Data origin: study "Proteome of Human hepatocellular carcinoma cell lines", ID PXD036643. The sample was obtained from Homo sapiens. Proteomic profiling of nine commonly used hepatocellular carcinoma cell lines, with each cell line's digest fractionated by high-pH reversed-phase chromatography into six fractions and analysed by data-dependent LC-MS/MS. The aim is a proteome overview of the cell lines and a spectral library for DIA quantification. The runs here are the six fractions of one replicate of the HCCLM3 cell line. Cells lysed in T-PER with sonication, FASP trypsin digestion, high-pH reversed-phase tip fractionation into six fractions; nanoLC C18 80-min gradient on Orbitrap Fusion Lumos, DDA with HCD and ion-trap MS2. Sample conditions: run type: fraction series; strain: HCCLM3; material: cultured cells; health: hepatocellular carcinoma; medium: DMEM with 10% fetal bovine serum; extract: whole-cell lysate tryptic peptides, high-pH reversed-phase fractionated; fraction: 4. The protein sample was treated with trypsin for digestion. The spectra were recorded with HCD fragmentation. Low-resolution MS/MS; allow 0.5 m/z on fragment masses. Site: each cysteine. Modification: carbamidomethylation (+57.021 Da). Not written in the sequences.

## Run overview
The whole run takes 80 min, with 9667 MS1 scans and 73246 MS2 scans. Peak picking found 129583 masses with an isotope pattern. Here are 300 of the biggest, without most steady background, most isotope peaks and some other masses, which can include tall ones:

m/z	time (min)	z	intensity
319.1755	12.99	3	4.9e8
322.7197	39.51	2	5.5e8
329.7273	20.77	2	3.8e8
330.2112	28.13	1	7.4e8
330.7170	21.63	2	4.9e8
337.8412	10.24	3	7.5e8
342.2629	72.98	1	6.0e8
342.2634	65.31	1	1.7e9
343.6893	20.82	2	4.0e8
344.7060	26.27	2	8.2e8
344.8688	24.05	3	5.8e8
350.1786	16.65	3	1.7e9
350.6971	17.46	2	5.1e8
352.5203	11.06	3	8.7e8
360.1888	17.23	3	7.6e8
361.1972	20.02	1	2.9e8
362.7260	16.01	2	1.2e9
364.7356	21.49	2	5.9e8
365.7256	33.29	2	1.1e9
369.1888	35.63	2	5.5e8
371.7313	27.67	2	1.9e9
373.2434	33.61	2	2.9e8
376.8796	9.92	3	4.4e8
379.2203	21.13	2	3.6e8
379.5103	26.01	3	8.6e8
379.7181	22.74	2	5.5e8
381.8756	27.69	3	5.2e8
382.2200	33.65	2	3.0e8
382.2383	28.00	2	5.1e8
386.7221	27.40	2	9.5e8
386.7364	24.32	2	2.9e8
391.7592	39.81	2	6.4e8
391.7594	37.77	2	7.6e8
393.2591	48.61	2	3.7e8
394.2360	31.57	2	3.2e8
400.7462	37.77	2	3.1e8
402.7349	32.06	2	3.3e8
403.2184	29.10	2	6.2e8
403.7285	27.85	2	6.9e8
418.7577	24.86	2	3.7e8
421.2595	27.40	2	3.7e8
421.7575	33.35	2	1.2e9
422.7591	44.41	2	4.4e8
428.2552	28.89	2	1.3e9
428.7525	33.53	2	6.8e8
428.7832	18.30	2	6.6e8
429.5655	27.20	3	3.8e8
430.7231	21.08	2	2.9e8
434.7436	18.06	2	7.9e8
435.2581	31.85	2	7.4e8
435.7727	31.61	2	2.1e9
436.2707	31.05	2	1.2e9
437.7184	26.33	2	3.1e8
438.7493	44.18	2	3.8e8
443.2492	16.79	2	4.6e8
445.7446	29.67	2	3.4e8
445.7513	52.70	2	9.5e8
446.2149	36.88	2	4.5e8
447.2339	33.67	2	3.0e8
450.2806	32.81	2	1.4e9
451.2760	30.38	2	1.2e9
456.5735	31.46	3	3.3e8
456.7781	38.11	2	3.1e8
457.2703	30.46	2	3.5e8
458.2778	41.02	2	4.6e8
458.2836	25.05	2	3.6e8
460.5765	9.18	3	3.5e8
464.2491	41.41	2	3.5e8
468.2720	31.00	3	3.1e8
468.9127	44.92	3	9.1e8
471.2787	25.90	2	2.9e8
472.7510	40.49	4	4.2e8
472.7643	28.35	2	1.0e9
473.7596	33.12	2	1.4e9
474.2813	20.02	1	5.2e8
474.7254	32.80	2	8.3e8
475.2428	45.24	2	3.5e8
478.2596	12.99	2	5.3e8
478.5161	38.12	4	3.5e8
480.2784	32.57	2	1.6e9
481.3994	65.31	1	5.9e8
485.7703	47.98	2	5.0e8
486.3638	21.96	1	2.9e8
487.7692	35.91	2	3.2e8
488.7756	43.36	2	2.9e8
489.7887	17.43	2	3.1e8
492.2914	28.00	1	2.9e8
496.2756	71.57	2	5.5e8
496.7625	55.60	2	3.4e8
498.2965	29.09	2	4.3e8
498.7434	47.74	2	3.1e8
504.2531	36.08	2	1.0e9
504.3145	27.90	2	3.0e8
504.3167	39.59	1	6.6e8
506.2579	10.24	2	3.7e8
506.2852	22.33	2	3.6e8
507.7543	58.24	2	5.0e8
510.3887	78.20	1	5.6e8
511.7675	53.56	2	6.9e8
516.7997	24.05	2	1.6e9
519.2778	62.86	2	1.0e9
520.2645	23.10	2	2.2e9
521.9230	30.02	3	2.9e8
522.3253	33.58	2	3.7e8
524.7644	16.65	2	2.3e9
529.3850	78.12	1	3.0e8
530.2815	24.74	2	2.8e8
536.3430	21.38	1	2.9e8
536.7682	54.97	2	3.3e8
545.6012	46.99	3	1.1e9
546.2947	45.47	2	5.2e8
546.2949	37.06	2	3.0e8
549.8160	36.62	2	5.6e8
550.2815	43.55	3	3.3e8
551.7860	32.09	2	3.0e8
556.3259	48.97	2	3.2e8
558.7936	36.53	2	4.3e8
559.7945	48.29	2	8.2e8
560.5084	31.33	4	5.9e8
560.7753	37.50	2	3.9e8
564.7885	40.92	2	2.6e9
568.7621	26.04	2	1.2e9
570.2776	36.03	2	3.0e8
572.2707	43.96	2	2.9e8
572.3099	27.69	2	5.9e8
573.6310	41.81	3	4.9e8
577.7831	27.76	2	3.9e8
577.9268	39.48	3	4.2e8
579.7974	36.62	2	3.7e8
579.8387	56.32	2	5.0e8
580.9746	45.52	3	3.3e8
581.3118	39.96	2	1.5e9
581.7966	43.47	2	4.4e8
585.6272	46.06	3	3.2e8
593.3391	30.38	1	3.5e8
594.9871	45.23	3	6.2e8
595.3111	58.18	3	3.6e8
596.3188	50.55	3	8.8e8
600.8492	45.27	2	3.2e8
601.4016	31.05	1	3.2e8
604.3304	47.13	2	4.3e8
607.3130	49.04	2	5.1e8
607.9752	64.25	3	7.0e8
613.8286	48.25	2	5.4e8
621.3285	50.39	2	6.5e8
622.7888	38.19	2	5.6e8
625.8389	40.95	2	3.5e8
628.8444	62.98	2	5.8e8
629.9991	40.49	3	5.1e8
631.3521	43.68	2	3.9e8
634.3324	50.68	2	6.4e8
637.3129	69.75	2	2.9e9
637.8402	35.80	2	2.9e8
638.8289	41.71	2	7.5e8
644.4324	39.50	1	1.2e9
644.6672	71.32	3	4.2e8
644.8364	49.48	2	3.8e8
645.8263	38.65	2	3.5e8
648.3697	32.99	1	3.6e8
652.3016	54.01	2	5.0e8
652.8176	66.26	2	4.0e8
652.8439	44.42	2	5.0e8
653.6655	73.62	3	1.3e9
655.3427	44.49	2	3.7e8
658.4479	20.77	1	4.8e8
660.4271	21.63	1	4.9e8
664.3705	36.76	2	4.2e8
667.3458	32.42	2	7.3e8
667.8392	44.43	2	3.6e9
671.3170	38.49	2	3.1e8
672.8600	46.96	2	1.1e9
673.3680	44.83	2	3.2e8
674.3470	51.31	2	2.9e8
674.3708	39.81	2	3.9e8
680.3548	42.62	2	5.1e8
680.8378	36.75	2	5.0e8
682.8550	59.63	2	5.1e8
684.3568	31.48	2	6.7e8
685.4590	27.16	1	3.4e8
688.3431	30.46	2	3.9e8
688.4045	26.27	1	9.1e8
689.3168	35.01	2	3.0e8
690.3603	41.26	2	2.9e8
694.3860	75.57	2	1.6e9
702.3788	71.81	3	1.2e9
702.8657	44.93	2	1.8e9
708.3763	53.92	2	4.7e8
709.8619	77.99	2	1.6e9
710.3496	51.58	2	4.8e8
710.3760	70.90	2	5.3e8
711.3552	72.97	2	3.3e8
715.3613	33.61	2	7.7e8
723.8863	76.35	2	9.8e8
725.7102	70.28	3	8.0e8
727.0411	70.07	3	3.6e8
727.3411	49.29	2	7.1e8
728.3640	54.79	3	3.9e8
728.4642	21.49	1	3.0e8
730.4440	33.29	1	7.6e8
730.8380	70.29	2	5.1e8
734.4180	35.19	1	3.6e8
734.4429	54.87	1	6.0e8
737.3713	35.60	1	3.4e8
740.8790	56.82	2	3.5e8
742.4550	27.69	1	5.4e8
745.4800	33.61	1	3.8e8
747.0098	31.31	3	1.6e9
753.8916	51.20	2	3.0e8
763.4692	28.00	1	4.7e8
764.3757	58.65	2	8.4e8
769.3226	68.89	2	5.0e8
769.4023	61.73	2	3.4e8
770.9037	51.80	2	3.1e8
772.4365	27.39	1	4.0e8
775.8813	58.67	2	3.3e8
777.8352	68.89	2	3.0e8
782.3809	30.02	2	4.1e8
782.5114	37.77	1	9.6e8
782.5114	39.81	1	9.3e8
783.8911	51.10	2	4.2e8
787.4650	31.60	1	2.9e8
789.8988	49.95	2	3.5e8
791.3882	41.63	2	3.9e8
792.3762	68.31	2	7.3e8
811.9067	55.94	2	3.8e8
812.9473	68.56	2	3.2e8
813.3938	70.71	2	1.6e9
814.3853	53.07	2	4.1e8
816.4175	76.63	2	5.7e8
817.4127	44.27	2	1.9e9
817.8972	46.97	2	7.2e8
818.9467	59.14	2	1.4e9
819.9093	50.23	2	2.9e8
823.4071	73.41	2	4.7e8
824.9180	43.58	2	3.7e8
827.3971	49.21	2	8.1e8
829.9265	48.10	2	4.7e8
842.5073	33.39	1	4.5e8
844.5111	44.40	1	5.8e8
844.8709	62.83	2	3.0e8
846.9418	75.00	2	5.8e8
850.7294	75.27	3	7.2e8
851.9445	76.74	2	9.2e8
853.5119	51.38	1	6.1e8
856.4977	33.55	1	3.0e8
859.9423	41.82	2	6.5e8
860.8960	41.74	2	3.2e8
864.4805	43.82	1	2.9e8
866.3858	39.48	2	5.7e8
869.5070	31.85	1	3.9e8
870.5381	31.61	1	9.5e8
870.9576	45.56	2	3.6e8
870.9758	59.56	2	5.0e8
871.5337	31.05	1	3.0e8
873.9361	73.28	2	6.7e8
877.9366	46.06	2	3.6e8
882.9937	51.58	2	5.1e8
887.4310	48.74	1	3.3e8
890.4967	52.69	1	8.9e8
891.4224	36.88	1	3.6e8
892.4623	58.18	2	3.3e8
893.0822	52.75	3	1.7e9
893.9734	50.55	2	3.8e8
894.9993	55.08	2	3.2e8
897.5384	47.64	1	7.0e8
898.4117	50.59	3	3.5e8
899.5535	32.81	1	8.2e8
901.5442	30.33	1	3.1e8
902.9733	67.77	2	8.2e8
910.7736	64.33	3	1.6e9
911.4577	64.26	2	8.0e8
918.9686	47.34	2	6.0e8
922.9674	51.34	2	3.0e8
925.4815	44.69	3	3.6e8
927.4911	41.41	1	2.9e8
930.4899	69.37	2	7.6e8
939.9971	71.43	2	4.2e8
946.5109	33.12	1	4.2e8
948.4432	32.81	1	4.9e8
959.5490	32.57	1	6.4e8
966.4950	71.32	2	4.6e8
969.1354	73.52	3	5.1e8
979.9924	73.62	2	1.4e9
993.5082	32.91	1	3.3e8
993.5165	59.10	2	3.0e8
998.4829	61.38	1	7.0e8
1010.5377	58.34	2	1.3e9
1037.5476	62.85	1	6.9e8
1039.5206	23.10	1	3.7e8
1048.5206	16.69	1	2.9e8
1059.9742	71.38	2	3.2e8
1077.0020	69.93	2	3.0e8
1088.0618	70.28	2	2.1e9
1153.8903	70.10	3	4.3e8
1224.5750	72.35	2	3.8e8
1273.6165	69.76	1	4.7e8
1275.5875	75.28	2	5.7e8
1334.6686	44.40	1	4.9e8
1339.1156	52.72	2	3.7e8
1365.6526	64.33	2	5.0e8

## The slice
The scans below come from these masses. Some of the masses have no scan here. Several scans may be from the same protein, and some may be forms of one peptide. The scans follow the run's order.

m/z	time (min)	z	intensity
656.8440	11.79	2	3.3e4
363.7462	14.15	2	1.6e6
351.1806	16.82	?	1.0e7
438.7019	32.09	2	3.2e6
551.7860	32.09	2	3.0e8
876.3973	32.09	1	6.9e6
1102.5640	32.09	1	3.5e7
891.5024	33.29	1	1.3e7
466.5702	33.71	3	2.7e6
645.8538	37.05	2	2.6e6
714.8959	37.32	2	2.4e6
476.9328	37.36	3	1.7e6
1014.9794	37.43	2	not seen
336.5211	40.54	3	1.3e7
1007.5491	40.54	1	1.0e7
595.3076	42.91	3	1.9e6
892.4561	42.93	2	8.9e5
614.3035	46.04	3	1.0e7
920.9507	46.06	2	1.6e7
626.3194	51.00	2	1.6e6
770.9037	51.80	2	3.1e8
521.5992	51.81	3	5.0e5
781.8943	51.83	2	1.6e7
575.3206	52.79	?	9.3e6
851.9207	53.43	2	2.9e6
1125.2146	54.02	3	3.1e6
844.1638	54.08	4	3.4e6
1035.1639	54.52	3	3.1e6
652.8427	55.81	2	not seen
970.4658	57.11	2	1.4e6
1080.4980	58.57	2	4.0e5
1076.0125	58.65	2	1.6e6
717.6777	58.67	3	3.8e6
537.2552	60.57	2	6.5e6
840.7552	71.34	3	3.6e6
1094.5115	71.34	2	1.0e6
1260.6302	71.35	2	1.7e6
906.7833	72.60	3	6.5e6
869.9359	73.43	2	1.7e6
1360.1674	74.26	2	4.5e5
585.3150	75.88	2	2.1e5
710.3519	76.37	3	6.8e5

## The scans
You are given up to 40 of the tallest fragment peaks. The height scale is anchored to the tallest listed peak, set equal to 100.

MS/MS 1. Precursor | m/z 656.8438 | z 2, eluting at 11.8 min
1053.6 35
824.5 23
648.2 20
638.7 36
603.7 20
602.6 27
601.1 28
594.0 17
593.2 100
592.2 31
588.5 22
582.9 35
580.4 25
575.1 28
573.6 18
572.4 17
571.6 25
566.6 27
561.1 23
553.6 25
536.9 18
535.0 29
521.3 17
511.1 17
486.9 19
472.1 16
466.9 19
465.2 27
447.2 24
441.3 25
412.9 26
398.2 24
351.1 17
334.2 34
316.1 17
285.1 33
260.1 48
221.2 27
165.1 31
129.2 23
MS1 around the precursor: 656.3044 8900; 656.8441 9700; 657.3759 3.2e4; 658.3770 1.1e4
ID: MQASAHVTRPSK 90%
From: Inactive glycosyltransferase 25 family member 3 (CERCAM, Q5T4B2)
Peak identities: 588.5: y5 | 824.5: y7 | 412.9: y7 2+ | 1053.6: y10 | 260.1: b2 | 129.2: y1-H2O | 472.1: b5-NH3

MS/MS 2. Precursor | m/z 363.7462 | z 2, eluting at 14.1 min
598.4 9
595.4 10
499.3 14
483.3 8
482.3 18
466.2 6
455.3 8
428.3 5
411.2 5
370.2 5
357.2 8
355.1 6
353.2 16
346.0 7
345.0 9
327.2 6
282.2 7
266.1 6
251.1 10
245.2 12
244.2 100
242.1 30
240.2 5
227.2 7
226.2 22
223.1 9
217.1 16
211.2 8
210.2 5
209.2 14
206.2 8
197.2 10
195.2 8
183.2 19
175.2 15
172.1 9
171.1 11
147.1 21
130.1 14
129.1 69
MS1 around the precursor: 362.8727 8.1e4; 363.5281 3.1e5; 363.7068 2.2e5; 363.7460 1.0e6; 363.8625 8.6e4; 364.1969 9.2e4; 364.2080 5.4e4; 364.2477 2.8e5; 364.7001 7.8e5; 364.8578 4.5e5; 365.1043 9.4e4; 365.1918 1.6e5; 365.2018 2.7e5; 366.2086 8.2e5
ID: KVAALPK 99%
From: Ubiquitin-like modifier-activating enzyme 5 (UBA5, Q9GZZ9)
Peak identities: 147.1: y1 | 244.2: y2 | 357.2: y3 | 428.3: y4 | 499.3: y5 | 598.4: y6 | 370.2: b4 | 483.3: b5 | 242.1: b5 2+ | 129.1: y1-H2O | 226.2: y2-H2O | 411.2: y4-NH3 | 482.3: y5-NH3 | 211.2: b2-NH3 | 282.2: b3-NH3 | 353.2: b4-NH3 | 466.2: b5-NH3 | 455.3: a5

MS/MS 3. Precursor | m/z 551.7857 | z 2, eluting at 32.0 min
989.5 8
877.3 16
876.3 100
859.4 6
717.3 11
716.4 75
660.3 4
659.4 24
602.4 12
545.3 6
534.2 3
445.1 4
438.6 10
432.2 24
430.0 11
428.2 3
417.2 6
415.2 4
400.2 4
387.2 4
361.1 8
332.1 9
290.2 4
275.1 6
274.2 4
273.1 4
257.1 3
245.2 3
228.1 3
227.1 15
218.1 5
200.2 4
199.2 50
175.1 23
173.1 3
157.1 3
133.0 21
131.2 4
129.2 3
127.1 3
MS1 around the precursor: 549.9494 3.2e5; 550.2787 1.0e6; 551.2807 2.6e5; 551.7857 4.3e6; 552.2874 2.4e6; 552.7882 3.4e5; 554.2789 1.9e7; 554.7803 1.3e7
ID: LLCGGGIAADR 99%
From: Aldehyde dehydrogenase, mitochondrial (ALDH2, P05091)
Peak identities: 175.1: y1 | 290.2: y2 | 361.1: y3 | 432.2: y4 | 545.3: y5 | 602.4: y6 | 659.4: y7 | 716.4: y8 | 876.3: y9 | 438.6: y9 2+ | 989.5: y10 | 227.1: b2 | 387.2: b3 | 157.1: y1-H2O | 415.2: y4-NH3 | 859.4: y9-NH3 | 199.2: a2 | 660.3: y7 isotope | 717.3: y8 isotope | 877.3: y9 isotope

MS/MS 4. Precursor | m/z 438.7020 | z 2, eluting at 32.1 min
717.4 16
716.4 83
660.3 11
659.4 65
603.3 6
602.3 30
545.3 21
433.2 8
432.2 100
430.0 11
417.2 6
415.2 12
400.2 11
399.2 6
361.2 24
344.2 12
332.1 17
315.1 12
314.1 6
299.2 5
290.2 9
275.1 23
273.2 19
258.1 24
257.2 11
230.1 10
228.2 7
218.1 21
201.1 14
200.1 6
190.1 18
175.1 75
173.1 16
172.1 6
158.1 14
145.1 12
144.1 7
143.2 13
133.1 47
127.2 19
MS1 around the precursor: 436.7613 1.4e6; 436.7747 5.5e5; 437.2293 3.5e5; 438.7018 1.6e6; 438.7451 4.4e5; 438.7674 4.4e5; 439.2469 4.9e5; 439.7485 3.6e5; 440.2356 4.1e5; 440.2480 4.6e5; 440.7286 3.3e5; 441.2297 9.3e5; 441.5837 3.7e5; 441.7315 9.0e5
Against scan 3, the neutral mass is about 226.17 Da lighter. The two peak together, so the shorter may have broken off the longer in the ion source. The peaks in common include scan 3's y1, y2, y3, y4, y5, y6, y7 and y8.
ID: CGGGIAADR 99%
From: Aldehyde dehydrogenase, mitochondrial (ALDH2, P05091)
Peak identities: 175.1: y1 | 290.2: y2 | 361.2: y3 | 432.2: y4 | 545.3: y5 | 602.3: y6 | 659.4: y7 | 716.4: y8 | 218.1: b2 | 275.1: b3 | 332.1: b4 | 158.1: y1-NH3 | 344.2: y3-NH3 | 415.2: y4-NH3 | 200.1: b2-H2O | 314.1: b4-H2O | 133.1: a1 | 190.1: a2 | 417.2: a5 | 273.2: y2-NH3 or y5 2+ | 430.0: parent-H2O 2+ | 433.2: y4 isotope | 603.3: y6 isotope | 660.3: y7 isotope | 717.4: y8 isotope

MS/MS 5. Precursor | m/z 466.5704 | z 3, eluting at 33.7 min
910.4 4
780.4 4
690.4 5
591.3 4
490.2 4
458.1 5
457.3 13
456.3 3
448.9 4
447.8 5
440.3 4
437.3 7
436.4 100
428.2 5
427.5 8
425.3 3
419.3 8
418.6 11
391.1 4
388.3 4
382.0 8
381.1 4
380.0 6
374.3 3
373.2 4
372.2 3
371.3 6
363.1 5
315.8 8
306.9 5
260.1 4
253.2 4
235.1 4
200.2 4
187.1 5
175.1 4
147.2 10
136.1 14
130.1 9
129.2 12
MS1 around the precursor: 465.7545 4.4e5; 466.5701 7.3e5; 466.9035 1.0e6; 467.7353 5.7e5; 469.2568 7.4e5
ID: KDHHFDMINIK 90%
From: NADH dehydrogenase [ubiquinone] 1 alpha subcomplex assembly factor 4 (NDUFAF4, Q9P032)
Peak identities: 147.2: y1 | 780.4: b6 | 456.3: b7 2+ | 129.2: y1-H2O | 363.1: b3-H2O | 382.0: b6-H2O 2+ or b6-NH3 2+

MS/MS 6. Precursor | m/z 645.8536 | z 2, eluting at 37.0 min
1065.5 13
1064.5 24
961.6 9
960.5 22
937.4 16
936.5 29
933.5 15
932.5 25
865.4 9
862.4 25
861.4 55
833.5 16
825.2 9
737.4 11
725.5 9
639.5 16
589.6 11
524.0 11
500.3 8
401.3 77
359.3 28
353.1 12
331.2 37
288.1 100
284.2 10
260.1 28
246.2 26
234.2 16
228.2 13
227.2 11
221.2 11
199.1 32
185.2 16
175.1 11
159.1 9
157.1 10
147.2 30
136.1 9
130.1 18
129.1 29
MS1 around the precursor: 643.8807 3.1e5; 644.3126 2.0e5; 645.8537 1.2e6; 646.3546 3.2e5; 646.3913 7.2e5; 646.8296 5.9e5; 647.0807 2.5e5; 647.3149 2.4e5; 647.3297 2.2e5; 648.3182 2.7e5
ID: LLQAQGVEVPSK plus a sodium ion in place of a proton (+21.982 Da), site not determined 90%
From: Eukaryotic translation initiation factor 5B (EIF5B, O60841)
Peak identities: 147.2: y1 | 234.2: y2 | 331.2: y3 | 737.4: y7 | 865.4: y8 | 936.5: y9 | 1064.5: y10 | 589.6: y11 2+ | 227.2: b2 | 861.4: b8 | 960.5: b9 | 129.1: y1-H2O | 524.0: y10-H2O 2+ | 199.1: a2 | 833.5: a8 | 932.5: a9 | 862.4: b8 isotope | 937.4: y9 isotope | 961.6: b9 isotope | 1065.5: y10 isotope

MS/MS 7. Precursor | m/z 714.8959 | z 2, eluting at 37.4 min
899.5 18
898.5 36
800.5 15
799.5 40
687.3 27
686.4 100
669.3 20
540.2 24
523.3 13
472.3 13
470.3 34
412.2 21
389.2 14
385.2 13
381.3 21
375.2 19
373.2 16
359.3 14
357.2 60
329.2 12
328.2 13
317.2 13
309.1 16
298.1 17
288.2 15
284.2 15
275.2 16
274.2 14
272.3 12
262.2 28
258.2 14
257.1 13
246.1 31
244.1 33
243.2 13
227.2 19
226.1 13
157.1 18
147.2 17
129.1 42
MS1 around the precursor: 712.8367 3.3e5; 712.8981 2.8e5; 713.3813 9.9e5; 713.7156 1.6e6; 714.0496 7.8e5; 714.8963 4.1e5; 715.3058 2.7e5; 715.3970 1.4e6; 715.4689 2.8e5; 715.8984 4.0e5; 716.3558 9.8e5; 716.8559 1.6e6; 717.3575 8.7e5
ID: GVTCIVLPAENKK 99%
From: Lon protease homolog, mitochondrial (LONP1, P36776)
Peak identities: 147.2: y1 | 275.2: y2 | 389.2: y3 | 686.4: y6 | 799.5: y7 | 898.5: y8 | 157.1: b2 | 257.1: y2-H2O | 669.3: y6-NH3 | 129.1: a2 | 258.2: b3 or y2-NH3 | 687.3: y6 isotope | 800.5: y7 isotope | 899.5: y8 isotope

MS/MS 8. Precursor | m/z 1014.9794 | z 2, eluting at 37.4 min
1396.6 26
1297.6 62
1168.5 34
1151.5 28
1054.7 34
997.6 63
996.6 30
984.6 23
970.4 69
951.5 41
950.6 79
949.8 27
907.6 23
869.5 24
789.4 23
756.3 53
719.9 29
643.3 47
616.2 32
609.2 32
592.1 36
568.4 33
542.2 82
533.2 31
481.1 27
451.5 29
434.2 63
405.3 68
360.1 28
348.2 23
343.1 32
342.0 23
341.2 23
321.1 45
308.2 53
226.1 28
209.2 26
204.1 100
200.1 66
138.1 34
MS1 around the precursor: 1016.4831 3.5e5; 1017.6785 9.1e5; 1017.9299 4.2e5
ID: AQCCLVENGQILTHGSGGK 99%
From: Probable E3 ubiquitin-protein ligase HERC1 (HERC1, Q15751)
Peak identities: 204.1: y2 | 348.2: y4 | 405.3: y5 | 542.2: y6 | 643.3: y7 | 756.3: y8 | 869.5: y9 | 997.6: y10 | 1054.7: y11 | 1168.5: y12 | 1297.6: y13 | 1396.6: y14 | 200.1: b2 | 360.1: b3 | 1151.5: y12-NH3 | 342.0: b3-H2O | 343.1: b3-NH3 | 616.2: b5-NH3

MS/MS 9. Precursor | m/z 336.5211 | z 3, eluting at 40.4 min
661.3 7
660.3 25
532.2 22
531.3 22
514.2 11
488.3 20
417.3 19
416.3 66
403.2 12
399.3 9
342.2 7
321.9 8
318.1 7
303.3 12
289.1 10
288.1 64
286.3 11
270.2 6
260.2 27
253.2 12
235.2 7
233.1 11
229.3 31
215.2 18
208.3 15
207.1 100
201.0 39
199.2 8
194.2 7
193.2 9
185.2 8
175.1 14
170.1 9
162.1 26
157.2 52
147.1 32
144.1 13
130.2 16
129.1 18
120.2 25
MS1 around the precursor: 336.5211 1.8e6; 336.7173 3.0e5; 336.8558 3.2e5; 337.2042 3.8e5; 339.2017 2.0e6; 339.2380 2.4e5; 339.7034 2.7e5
ID: SSLQQGFLK 85%
From: Zinc finger protein 561 (ZNF561, Q8N587) (or a close relative)
Peak identities: 147.1: y1 | 260.2: y2 | 175.1: b2 | 288.1: b3 | 416.3: b4 | 129.1: y1-H2O | 270.2: b3-H2O | 120.2: immonium F

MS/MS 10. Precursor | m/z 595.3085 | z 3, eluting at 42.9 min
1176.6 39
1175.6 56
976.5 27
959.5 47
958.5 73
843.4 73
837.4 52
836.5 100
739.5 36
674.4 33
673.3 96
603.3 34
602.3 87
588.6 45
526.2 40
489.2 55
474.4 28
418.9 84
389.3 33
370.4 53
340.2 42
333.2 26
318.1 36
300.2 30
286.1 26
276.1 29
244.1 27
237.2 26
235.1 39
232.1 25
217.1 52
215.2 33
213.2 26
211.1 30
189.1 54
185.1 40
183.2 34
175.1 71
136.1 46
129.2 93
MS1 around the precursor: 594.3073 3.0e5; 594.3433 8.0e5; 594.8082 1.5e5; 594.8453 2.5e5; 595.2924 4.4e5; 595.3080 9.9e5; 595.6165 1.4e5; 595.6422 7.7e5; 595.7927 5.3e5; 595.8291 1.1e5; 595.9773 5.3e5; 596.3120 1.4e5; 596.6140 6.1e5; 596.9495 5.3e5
ID: SETYKPLEPHLWQR 99%
From: Sterile alpha motif domain-containing protein 9-like (SAMD9L, Q8IVG5)
Peak identities: 175.1: y1 | 489.2: y3 | 602.3: y4 | 739.5: y5 | 370.4: y5 2+ | 836.5: y6 | 418.9: y6 2+ | 1175.6: y9 | 588.6: y9 2+ | 217.1: b2 | 318.1: b3 | 286.1: y2-NH3 | 474.4: y7-H2O 2+ | 300.2: b3-H2O | 189.1: a2 | 136.1: immonium Y | 603.3: y4 isotope | 837.4: y6 isotope | 1176.6: y9 isotope

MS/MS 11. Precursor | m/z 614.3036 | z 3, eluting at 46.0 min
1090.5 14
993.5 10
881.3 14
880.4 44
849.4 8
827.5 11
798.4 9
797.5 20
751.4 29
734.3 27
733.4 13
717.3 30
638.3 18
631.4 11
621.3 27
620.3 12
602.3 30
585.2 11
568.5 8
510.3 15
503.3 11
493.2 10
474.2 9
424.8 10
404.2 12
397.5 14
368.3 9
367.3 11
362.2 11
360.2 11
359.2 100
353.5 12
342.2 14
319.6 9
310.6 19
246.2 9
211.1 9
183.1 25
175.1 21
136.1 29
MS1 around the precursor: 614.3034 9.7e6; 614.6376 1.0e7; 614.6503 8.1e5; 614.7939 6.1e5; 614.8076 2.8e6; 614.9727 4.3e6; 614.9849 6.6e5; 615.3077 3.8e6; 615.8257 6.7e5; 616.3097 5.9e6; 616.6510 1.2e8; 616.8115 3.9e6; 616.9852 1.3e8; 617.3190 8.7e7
ID: QLMHQLPIYDQDPSR 99%
From: LIM and cysteine-rich domains protein 1 (LMCD1, Q9NZU5)
Peak identities: 175.1: y1 | 359.2: y3 | 474.2: y4 | 602.3: y5 | 717.3: y6 | 880.4: y7 | 993.5: y8 | 1090.5: y9 | 510.3: b4 | 638.3: b5 | 319.6: b5 2+ | 751.4: b6 | 424.8: b7 2+ | 342.2: y3-NH3 | 585.2: y5-NH3 | 493.2: b4-NH3 | 621.3: b5-NH3 | 620.3: b10 2+ or b5-H2O | 136.1: immonium Y | 360.2: y3 isotope | 881.3: y7 isotope

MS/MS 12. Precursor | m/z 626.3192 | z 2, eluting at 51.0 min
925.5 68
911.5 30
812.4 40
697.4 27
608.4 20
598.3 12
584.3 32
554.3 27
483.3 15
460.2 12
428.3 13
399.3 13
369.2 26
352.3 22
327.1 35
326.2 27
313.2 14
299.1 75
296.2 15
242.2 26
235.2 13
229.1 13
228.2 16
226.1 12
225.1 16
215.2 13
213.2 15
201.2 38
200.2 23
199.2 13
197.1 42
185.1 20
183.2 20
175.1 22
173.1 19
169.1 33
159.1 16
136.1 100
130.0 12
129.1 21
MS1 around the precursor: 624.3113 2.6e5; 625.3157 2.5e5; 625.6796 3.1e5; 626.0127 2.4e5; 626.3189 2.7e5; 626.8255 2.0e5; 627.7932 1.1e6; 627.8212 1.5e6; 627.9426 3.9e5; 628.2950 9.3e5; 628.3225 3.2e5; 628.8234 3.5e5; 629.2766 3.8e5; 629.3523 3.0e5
ID: YYLDITNPPR 99%
From: NADPH--cytochrome P450 reductase (POR, P16435)
Peak identities: 175.1: y1 | 369.2: y3 | 483.3: y4 | 584.3: y5 | 697.4: y6 | 812.4: y7 | 925.5: y8 | 327.1: b2 | 352.3: y3-NH3 | 299.1: a2

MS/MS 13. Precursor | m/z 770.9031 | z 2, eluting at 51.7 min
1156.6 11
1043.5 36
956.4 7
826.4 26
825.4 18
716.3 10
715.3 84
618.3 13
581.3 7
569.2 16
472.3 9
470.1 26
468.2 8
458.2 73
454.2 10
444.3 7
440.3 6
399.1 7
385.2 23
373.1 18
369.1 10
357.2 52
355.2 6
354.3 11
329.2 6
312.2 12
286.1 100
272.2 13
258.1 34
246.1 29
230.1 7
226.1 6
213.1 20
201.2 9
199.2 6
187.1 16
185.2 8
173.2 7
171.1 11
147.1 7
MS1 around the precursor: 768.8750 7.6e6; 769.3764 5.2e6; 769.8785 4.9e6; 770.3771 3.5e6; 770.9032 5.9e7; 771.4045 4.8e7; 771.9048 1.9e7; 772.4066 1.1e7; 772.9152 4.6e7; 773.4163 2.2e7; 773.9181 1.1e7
ID: LGDVISIQPCPDVK 99%
From: Transitional endoplasmic reticulum ATPase (VCP, P55072)
Peak identities: 147.1: y1 | 246.1: y2 | 458.2: y4 | 618.3: y5 | 715.3: y6 | 956.4: y8 | 1043.5: y9 | 1156.6: y10 | 171.1: b2 | 286.1: b3 | 385.2: b4 | 440.3: y4-H2O | 825.4: y7-H2O | 258.1: a3 | 357.2: a4 | 826.4: b8 or y7-NH3 | 716.3: y6 isotope

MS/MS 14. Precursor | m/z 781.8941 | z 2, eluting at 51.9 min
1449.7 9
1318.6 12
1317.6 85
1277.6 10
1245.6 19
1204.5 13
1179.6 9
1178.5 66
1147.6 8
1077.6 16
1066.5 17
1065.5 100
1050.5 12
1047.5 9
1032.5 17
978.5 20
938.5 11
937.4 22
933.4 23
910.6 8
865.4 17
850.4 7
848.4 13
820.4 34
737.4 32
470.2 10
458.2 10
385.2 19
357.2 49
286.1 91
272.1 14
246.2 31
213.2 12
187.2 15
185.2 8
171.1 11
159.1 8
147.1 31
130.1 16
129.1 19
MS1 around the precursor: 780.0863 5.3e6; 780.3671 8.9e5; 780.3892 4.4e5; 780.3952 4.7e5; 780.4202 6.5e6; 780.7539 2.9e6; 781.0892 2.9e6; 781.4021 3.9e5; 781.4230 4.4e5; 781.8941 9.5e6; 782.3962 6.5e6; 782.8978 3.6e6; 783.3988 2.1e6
Compared with scan 13, this peptide measures about 21.98 Da heavier. Shared peaks include that scan's b2, b3, b4, y1 and y2. Shifted by that mass: scan 13's y6 to 737.4, y8 to 978.5, y9 to 1065.5, y10 to 1178.5.
ID: LGDVISIQPCPDVK plus a sodium ion in place of a proton (+21.982 Da), site not determined 90%
From: Transitional endoplasmic reticulum ATPase (VCP, P55072)
Peak identities: 147.1: y1 | 246.2: y2 | 737.4: y6 | 865.4: y7 | 978.5: y8 | 1065.5: y9 | 1178.5: y10 | 1277.6: y11 | 1449.7: y13 | 171.1: b2 | 286.1: b3 | 385.2: b4 | 1317.6: b12 | 129.1: y1-H2O | 848.4: y7-NH3 | 1047.5: y9-H2O | 357.2: a4 | 470.2: a5 | 1179.6: y10 isotope | 1318.6: b12 isotope

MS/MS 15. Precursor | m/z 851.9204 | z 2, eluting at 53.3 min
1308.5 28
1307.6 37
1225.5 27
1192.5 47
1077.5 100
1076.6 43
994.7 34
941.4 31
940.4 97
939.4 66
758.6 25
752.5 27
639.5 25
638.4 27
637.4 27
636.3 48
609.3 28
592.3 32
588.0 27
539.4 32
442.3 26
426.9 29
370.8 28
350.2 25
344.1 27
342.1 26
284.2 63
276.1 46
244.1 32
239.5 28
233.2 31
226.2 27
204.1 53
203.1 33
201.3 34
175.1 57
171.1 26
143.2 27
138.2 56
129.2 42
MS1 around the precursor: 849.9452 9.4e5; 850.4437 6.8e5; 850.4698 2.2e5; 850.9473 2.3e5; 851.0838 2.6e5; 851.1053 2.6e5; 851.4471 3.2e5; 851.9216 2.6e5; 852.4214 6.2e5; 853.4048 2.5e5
ID: LGLLDNHSSEFN(+0.98)VTR 45%; LGLLDN(+0.98)HSSEFNVTR 30%
The peaks do not settle the modification site.
From: Lon protease homolog, mitochondrial (LONP1, P36776), if the peptide is right
Peak identities for the leading candidate: 175.1: y1 | 276.1: y2 | 637.4: y5 | 940.4: y8 | 1077.5: y9 | 539.4: y9 2+ | 171.1: b2 | 284.2: b3 | 609.3: b6-NH3 | 143.2: a2 | 941.4: y8 isotope

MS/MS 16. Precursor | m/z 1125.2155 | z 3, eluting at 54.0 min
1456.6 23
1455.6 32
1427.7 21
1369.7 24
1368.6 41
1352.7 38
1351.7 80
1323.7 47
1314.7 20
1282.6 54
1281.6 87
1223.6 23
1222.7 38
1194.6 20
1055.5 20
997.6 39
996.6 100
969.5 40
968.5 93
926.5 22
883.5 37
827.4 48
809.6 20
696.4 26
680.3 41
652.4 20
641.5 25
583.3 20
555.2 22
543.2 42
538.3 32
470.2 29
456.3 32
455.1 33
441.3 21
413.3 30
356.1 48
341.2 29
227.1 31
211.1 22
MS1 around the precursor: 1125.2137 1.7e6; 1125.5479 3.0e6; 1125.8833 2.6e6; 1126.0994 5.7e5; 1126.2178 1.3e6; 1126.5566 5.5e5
ID: ARPTILSSGLPEEPDQNLSSPEEVFHSGHSR 99%
From: Early estrogen-induced gene 1 protein (EEIG1, Q5T9C2)
Peak identities: 456.3: y4 | 543.2: y5 | 680.3: y6 | 827.4: y7 | 926.5: y8 | 1055.5: y9 | 1281.6: y11 | 641.5: y11 2+ | 1368.6: y12 | 1455.6: y13 | 652.4: b6 | 883.5: b9 | 996.6: b10 | 1222.7: b12 | 1351.7: b13 | 211.1: b2-NH3 | 1194.6: a12 | 1323.7: a13 | 997.6: b10 isotope | 1223.6: b12 isotope | 1282.6: y11 isotope | 1352.7: b13 isotope | 1369.7: y12 isotope | 1456.6: y13 isotope

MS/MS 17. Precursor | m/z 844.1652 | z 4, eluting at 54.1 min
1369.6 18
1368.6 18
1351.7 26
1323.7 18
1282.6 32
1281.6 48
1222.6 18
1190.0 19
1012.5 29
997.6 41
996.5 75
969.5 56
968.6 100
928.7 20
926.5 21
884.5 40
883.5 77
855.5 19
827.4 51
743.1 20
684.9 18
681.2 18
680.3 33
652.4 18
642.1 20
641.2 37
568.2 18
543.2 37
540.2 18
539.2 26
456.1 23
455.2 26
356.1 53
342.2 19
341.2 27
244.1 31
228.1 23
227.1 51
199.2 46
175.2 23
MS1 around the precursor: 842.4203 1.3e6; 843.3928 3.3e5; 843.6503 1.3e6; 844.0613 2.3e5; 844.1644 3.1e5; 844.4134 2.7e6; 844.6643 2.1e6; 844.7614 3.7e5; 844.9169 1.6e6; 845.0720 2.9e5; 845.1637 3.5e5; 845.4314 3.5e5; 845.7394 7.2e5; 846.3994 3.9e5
The same neutral mass as scan 16, in a different charge state and at about the same time. Recurring here: that scan's b13, y5, y6, y7, y8, y11, y11 2+ and y12.
ID: ARPTILSSGLPEEPDQNLSSPEEVFHSGHSR 99%
From: Early estrogen-induced gene 1 protein (EEIG1, Q5T9C2)
Peak identities: 175.2: y1 | 543.2: y5 | 680.3: y6 | 827.4: y7 | 926.5: y8 | 1281.6: y11 | 641.2: y11 2+ | 1368.6: y12 | 684.9: y12 2+ | 1190.0: y21 2+ | 539.2: b5 | 652.4: b6 | 883.5: b9 | 996.5: b10 | 1222.6: b12 | 1351.7: b13 | 244.1: y2-H2O | 855.5: a9 | 968.6: a10 | 1323.7: a13 | 681.2: y6 isotope | 884.5: b9 isotope | 997.6: b10 isotope | 1282.6: y11 isotope | 1369.6: y12 isotope

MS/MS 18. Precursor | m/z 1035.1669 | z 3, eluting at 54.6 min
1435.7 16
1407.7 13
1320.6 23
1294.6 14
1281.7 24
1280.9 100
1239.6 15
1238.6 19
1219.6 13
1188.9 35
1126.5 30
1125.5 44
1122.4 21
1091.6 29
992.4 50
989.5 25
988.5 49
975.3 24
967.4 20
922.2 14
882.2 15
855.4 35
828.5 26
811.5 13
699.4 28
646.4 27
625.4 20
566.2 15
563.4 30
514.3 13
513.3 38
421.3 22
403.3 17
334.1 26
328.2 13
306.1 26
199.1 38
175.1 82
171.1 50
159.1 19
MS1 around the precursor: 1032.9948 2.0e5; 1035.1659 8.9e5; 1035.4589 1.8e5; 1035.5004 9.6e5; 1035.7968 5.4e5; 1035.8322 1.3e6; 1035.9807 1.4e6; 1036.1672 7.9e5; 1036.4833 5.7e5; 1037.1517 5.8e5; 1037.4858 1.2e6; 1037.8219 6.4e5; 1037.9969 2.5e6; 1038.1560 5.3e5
ID: VVETDPSPYCIVAPDTVIHCEGEPIKR with a sodium ion in place of a proton (+21.982 Da) (unlocalised) 40%
From: Transitional endoplasmic reticulum ATPase (VCP, P55072), if the peptide is right
Peak identities: 175.1: y1 | 513.3: y4 | 699.4: y6 | 828.5: y7 | 1125.5: y9 | 563.4: y9 2+ | 1238.6: y10 | 922.2: y16 2+ | 1188.9: y20 2+ | 1280.9: y22 2+ | 199.1: b2 | 328.2: b3 | 625.4: y5-NH3 | 811.5: y7-NH3 | 1320.6: y11-NH3 | 171.1: a2 | 988.5: y8 or b9 | 514.3: y4 isotope | 1126.5: y9 isotope | 1239.6: y10 isotope

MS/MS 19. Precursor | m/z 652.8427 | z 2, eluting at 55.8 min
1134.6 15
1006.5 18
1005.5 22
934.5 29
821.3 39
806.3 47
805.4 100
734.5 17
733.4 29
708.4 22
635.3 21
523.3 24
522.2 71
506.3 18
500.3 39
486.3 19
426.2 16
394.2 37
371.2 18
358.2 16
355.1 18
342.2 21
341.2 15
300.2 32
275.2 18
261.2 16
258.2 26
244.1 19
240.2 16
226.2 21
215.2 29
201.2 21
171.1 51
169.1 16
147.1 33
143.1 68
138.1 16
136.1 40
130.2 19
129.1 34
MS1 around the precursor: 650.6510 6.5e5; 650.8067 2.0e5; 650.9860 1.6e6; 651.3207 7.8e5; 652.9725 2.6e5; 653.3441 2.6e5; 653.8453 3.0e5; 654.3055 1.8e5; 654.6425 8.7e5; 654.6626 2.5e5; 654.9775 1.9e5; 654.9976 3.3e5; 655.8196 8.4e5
ID: GLEALLADPQQK, carrying a sodium ion in place of a proton (+21.982 Da) at an undetermined site 90%
From: Nucleolar protein 11 (NOL11, Q9H8H0)
Peak identities: 147.1: y1 | 275.2: y2 | 500.3: y4 | 708.4: y6 | 821.3: y7 | 934.5: y8 | 1005.5: y9 | 1134.6: y10 | 171.1: b2 | 300.2: b3 | 371.2: b4 | 805.4: b8 | 129.1: y1-H2O | 258.2: y2-NH3 | 143.1: a2 | 806.3: b8 isotope

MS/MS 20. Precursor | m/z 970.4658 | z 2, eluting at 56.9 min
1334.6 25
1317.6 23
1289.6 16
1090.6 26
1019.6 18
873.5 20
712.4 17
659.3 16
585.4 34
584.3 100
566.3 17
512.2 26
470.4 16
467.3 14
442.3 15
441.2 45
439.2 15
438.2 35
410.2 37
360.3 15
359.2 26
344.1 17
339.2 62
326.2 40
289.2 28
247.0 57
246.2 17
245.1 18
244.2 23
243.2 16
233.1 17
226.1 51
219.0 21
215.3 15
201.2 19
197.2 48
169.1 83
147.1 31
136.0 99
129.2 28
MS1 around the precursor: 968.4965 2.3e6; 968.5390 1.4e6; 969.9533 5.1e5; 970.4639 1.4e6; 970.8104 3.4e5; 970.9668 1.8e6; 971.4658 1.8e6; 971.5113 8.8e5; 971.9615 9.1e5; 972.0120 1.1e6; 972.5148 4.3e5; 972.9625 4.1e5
ID: MDYPVEDAFCKPQLVK 99%
From: Retinoic acid-induced protein 3 (GPRC5A, Q8NFJ5)
Peak identities: 147.1: y1 | 246.2: y2 | 359.2: y3 | 584.3: y5 | 712.4: y6 | 1019.6: y8 | 1090.6: y9 | 1334.6: y11 | 247.0: b2 | 410.2: b3 | 566.3: y5-H2O | 1317.6: y11-NH3 | 219.0: a2 | 136.0: immonium Y | 585.4: y5 isotope

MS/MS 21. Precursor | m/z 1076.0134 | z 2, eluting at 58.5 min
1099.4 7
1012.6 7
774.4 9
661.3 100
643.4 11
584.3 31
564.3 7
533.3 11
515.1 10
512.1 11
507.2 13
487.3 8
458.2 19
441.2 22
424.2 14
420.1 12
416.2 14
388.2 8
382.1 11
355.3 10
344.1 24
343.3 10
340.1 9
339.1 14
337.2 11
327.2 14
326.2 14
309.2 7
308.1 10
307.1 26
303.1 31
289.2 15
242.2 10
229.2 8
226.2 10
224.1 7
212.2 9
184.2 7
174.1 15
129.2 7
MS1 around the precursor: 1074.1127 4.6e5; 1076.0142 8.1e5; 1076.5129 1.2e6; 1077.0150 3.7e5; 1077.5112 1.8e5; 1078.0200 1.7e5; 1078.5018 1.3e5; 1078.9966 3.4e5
ID: NPMDYPVEDAFCKPQLVK 90%
From: Retinoic acid-induced protein 3 (GPRC5A, Q8NFJ5)
Peak identities: 487.3: y4 | 584.3: y5 | 212.2: b2 | 343.3: b3 | 458.2: b4 | 129.2: y1-H2O | 229.2: y2-NH3 | 326.2: b3-NH3 | 441.2: b4-NH3 | 184.2: a2

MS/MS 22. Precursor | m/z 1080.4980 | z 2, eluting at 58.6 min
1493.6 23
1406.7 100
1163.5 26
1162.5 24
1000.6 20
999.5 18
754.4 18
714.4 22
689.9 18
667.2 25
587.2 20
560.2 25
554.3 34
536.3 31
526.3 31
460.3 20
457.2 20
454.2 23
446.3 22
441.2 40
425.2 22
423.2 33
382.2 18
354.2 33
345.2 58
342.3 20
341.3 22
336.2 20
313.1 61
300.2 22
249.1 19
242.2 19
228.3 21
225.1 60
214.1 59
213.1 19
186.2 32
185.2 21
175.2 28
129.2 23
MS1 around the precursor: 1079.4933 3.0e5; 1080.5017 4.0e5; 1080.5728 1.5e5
ID: SHESLLSPCSTVECLDLGR 90%
From: Ras GTPase-activating protein nGAP (RASAL2, Q9UJF2)
Peak identities: 175.2: y1 | 345.2: y3 | 460.3: y4 | 1406.7: y12 | 1493.6: y13 | 225.1: b2 | 354.2: b3 | 441.2: b4 | 554.3: b5 | 754.4: b7 | 714.4: b13 2+ | 214.1: y2-H2O | 336.2: b3-H2O | 423.2: b4-H2O | 536.3: b5-H2O | 526.3: a5

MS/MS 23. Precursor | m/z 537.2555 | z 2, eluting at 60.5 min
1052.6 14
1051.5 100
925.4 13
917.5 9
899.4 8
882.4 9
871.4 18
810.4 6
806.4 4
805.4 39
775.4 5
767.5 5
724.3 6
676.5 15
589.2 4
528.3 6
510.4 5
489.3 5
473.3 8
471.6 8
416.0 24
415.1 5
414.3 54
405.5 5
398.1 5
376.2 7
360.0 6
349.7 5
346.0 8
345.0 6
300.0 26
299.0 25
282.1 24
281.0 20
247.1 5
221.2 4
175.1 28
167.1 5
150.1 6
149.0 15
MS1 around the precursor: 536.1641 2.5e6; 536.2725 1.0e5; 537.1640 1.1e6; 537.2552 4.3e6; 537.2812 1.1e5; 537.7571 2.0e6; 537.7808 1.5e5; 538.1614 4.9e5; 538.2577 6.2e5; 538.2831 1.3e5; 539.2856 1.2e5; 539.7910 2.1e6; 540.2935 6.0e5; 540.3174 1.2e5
ID: MDELQLFR and a sodium ion in place of a proton (+21.982 Da), position not fixed by the fragments 90%
From: Transitional endoplasmic reticulum ATPase (VCP, P55072)
Peak identities: 175.1: y1 | 282.1: y4 2+ | 676.5: y5 | 805.4: y6 | 471.6: y7 2+ | 398.1: b3 | 899.4: b7 | 925.4: y7-NH3 | 882.4: b7-NH3 | 724.3: a6 | 871.4: a7 | 528.3: parent-H2O 2+ | 806.4: y6 isotope

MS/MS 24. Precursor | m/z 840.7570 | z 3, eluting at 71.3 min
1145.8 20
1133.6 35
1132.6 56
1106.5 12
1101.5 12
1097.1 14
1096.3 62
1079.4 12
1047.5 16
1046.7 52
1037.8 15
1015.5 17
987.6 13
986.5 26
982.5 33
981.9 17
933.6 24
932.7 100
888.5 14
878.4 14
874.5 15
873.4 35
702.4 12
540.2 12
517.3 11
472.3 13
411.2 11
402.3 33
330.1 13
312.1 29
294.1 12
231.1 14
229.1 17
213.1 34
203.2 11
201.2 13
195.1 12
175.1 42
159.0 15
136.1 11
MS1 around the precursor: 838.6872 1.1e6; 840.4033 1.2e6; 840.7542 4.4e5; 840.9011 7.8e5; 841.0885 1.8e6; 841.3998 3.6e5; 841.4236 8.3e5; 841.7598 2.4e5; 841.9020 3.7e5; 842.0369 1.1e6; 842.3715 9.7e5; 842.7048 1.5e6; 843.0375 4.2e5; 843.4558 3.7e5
ID: ETVVEVPQVTWEDIGGLEDVKR, carrying a sodium ion in place of a proton (+21.982 Da) at an undetermined site 90%
From: Transitional endoplasmic reticulum ATPase (VCP, P55072)
Peak identities: 175.1: y1 | 402.3: y3 | 517.3: y4 | 873.4: y8 | 986.5: y9 | 1101.5: y10 | 932.7: y16 2+ | 981.9: y17 2+ | 1046.7: y18 2+ | 1096.3: y19 2+ | 1145.8: y20 2+ | 231.1: b2 | 330.1: b3 | 1037.8: y18-H2O 2+ | 213.1: b2-H2O | 312.1: b3-H2O | 411.2: b4-H2O | 540.2: b5-H2O | 203.2: a2 | 159.0: immonium W | 874.5: y8 isotope | 987.6: y9 isotope

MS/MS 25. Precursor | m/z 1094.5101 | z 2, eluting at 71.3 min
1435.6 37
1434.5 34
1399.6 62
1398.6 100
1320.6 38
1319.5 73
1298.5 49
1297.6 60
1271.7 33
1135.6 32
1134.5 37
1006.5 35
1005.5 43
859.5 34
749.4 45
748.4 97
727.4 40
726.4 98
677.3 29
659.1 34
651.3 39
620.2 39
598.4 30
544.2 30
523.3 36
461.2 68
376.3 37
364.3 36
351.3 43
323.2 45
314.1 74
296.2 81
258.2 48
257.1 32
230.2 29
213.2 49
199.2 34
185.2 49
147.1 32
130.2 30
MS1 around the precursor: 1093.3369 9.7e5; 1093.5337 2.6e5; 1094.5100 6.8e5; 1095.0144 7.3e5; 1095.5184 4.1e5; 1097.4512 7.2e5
ID: unassigned

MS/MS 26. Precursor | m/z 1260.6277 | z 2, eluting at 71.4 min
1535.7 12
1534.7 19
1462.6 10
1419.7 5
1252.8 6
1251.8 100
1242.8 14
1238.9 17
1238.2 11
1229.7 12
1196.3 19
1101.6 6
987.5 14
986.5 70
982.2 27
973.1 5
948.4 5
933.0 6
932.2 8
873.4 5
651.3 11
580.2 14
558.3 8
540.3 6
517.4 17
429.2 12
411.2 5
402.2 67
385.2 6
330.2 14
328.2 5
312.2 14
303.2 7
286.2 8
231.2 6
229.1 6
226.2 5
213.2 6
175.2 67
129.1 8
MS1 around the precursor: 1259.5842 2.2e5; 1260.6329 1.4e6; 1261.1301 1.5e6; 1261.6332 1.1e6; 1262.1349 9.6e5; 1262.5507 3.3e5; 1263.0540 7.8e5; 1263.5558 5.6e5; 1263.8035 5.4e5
ID: no peptide assigned

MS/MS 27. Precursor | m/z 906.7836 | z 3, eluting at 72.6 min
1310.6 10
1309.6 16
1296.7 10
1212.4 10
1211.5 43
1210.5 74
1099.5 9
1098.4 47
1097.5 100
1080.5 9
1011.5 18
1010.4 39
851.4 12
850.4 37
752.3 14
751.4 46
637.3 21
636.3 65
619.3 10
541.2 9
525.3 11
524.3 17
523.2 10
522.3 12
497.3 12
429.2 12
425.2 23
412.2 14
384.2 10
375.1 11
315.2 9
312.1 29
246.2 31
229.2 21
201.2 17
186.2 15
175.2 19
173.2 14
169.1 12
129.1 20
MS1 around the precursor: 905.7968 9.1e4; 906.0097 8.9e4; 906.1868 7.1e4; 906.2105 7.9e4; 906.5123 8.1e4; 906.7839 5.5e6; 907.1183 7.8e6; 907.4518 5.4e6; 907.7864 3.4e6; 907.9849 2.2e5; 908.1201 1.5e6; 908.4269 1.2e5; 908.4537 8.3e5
ID: ISNGGLEEGKPVDLVLSCVDNFEAR 99%
From: Ubiquitin-like modifier-activating enzyme 5 (UBA5, Q9GZZ9)
Peak identities: 175.2: y1 | 246.2: y2 | 375.1: y3 | 522.3: y4 | 636.3: y5 | 751.4: y6 | 850.4: y7 | 1010.4: y8 | 1097.5: y9 | 1210.5: y10 | 1309.6: y11 | 201.2: b2 | 315.2: b3 | 429.2: b5 | 1296.7: b13 | 229.2: y2-NH3 | 619.3: y5-NH3 | 1080.5: y9-NH3 | 412.2: b5-NH3 | 524.3: b6-H2O | 173.2: a2 | 637.3: y5 isotope | 752.3: y6 isotope | 851.4: y7 isotope | 1011.5: y8 isotope | 1098.4: y9 isotope | 1211.5: y10 isotope | 1310.6: y11 isotope

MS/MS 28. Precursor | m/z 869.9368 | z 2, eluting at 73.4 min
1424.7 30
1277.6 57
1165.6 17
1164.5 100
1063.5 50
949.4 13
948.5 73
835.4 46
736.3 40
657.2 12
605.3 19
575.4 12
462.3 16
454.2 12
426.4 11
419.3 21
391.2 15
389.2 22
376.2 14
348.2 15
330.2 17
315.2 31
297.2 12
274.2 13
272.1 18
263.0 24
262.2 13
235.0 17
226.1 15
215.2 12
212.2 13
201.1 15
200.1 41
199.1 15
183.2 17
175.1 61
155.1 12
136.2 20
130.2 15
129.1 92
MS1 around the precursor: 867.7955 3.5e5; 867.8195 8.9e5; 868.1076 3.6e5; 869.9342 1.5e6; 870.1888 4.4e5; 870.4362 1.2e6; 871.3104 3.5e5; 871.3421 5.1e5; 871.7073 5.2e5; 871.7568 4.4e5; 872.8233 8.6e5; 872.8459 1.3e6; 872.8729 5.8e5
ID: AKDFLTDLVMSEVDR 99%
From: Ras GTPase-activating protein nGAP (RASAL2, Q9UJF2)
Peak identities: 175.1: y1 | 389.2: y3 | 605.3: y5 | 736.3: y6 | 835.4: y7 | 948.5: y8 | 1063.5: y9 | 1164.5: y10 | 1277.6: y11 | 1424.7: y12 | 200.1: b2 | 315.2: b3 | 462.3: b4 | 575.4: b5 | 272.1: y2-H2O | 183.2: b2-NH3 | 297.2: b3-H2O | 949.4: y8 isotope | 1165.6: y10 isotope

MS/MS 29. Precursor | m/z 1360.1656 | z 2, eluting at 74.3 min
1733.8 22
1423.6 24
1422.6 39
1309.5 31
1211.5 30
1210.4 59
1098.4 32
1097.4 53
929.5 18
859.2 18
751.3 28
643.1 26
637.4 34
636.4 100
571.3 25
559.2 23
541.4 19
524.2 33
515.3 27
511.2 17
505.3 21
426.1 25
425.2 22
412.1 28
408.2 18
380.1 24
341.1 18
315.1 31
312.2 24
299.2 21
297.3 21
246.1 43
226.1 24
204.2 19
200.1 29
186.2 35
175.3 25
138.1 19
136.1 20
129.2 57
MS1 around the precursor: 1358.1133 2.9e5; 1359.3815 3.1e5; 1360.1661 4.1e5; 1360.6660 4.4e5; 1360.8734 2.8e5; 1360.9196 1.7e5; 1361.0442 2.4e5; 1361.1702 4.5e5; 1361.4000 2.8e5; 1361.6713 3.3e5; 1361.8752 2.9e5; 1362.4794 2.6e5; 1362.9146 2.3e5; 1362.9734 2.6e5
ID: ISNGGLEEGKPVDLVLSCVDNFEAR at M+1 25%; ISN(+0.98)GGLEEGKPVDLVLSCVDNFEAR 10%
A deamidated peptide is hard to tell from a heavier isotope of the unmodified one.
From: Ubiquitin-like modifier-activating enzyme 5 (UBA5, Q9GZZ9), if the peptide is right
Peak identities for the leading candidate: 246.1: y2 | 636.4: y5 | 751.3: y6 | 1097.4: y9 | 1210.4: y10 | 1309.5: y11 | 1422.6: y12 | 1733.8: y15 | 315.1: b3 | 505.3: y4-NH3 | 412.1: b5-NH3 | 524.2: b6-H2O | 637.4: y5 isotope | 1098.4: y9 isotope | 1211.5: y10 isotope | 1423.6: y12 isotope

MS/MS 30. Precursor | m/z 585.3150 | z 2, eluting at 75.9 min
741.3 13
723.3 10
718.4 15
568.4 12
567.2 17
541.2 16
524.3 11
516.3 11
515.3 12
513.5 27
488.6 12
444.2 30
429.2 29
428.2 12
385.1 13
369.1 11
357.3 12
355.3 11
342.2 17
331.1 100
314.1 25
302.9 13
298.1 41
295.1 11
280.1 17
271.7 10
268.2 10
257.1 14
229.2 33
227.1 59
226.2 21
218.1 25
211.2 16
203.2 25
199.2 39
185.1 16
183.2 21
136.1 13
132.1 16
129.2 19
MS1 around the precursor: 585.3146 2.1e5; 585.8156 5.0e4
ID: CGLLPISPEAL 99%
From: Alpha-adducin (ADD1, P35611)
Peak identities: 132.1: y1 | 203.2: y2 | 429.2: y4 | 516.3: y5 | 218.1: b2 | 331.1: b3 | 444.2: b4 | 541.2: b5 | 741.3: b7 | 185.1: y2-H2O | 314.1: y3-H2O or b3-NH3

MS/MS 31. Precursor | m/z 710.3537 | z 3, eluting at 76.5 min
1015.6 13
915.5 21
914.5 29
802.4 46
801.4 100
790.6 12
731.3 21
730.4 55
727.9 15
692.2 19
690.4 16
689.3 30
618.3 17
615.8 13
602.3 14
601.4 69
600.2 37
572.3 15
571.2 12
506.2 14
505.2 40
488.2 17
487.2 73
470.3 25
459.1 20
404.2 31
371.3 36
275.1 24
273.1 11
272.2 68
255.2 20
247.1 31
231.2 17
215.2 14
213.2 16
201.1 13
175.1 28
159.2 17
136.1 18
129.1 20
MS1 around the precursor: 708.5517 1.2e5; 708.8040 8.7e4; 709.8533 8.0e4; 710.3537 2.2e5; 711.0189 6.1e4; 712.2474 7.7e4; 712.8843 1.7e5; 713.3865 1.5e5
ID: no confident match

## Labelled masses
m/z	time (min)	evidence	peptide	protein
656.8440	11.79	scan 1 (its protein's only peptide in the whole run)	MQASAHVTRPSK	CERCAM (rests on one peptide)
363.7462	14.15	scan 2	KVAALPK	UBA5
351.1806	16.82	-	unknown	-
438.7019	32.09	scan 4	CGGGIAADR	ALDH2
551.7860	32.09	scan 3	LLCGGGIAADR	ALDH2
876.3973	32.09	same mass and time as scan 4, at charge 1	CGGGIAADR	ALDH2
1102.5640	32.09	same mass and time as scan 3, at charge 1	LLCGGGIAADR	ALDH2
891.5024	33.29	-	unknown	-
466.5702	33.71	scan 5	KDHHFDMINIK	NDUFAF4
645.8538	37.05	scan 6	LLQAQGVEVPSK with a sodium ion in place of a proton (+21.982 Da) (unlocalised)	EIF5B
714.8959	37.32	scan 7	GVTCIVLPAENKK	LONP1
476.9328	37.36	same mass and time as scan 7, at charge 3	GVTCIVLPAENKK	LONP1
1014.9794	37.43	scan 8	AQCCLVENGQILTHGSGGK	HERC1
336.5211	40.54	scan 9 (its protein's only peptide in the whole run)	SSLQQGFLK	ZNF561 (or a close relative) (rests on one peptide)
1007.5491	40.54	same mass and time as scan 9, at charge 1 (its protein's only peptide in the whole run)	SSLQQGFLK	ZNF561 (or a close relative) (rests on one peptide)
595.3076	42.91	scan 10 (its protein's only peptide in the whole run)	SETYKPLEPHLWQR	SAMD9L (rests on one peptide)
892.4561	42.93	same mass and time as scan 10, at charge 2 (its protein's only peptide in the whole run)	SETYKPLEPHLWQR	SAMD9L (rests on one peptide)
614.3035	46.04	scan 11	QLMHQLPIYDQDPSR	LMCD1
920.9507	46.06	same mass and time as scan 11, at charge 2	QLMHQLPIYDQDPSR	LMCD1
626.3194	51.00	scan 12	YYLDITNPPR	POR
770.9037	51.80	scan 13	LGDVISIQPCPDVK	VCP
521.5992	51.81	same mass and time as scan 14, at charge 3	LGDVISIQPCPDVK with a sodium ion in place of a proton (+21.982 Da) (unlocalised)	VCP
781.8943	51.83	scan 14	LGDVISIQPCPDVK and a sodium ion in place of a proton (+21.982 Da), position not fixed by the fragments	VCP
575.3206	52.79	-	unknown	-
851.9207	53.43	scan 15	LGLLDNHSSEFN(+0.98)VTR (only a guess)	LONP1, if the peptide is right
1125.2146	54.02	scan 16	ARPTILSSGLPEEPDQNLSSPEEVFHSGHSR	EEIG1
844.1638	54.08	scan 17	ARPTILSSGLPEEPDQNLSSPEEVFHSGHSR	EEIG1
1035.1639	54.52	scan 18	VVETDPSPYCIVAPDTVIHCEGEPIKR with a sodium ion in place of a proton (+21.982 Da); the site is not settled (only a guess)	VCP, if the peptide is right
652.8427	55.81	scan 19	GLEALLADPQQK + a sodium ion in place of a proton (+21.982 Da) (site open)	NOL11
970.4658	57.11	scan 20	MDYPVEDAFCKPQLVK	GPRC5A
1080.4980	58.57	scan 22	SHESLLSPCSTVECLDLGR	RASAL2
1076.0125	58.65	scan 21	NPMDYPVEDAFCKPQLVK	GPRC5A
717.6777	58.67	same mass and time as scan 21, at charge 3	NPMDYPVEDAFCKPQLVK	GPRC5A
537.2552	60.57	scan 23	MDELQLFR with a sodium ion in place of a proton (+21.982 Da); the site is not settled	VCP
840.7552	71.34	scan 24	ETVVEVPQVTWEDIGGLEDVKR + a sodium ion in place of a proton (+21.982 Da) (site open)	VCP
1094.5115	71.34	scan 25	unknown	-
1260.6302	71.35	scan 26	unknown	-
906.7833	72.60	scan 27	ISNGGLEEGKPVDLVLSCVDNFEAR	UBA5
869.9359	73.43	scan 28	AKDFLTDLVMSEVDR	RASAL2
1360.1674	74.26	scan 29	ISNGGLEEGKPVDLVLSCVDNFEAR at M+1 (only a guess)	UBA5, if the peptide is right
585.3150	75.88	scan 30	CGLLPISPEAL	ADD1
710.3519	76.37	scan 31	unknown	-

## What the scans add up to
- Scans 2 and 27: 2 peptides of Ubiquitin-like modifier-activating enzyme 5 (UBA5, Q9GZZ9). These scans cover residues 164-188 and 318-324 of its 404 residues. Scan 29 may belong here too.
- Scans 3 and 4: 2 peptides of Aldehyde dehydrogenase, mitochondrial (ALDH2, P05091). These scans cover residues 384-394 of its 517 residues.
- Scans 13, 14, 23 and 24: 3 peptides of Transitional endoplasmic reticulum ATPase (VCP, P55072). These scans cover residues 46-53, 96-109 and 466-487 of its 806 residues. Scan 18 may belong here too.
- Scans 20 and 21: 2 peptides of Retinoic acid-induced protein 3 (GPRC5A, Q8NFJ5). These scans cover residues 273-290 of its 357 residues.
- Scans 22 and 28: 2 peptides of Ras GTPase-activating protein nGAP (RASAL2, Q9UJF2). These scans cover residues 89-107 and 345-359 of its 1139 residues.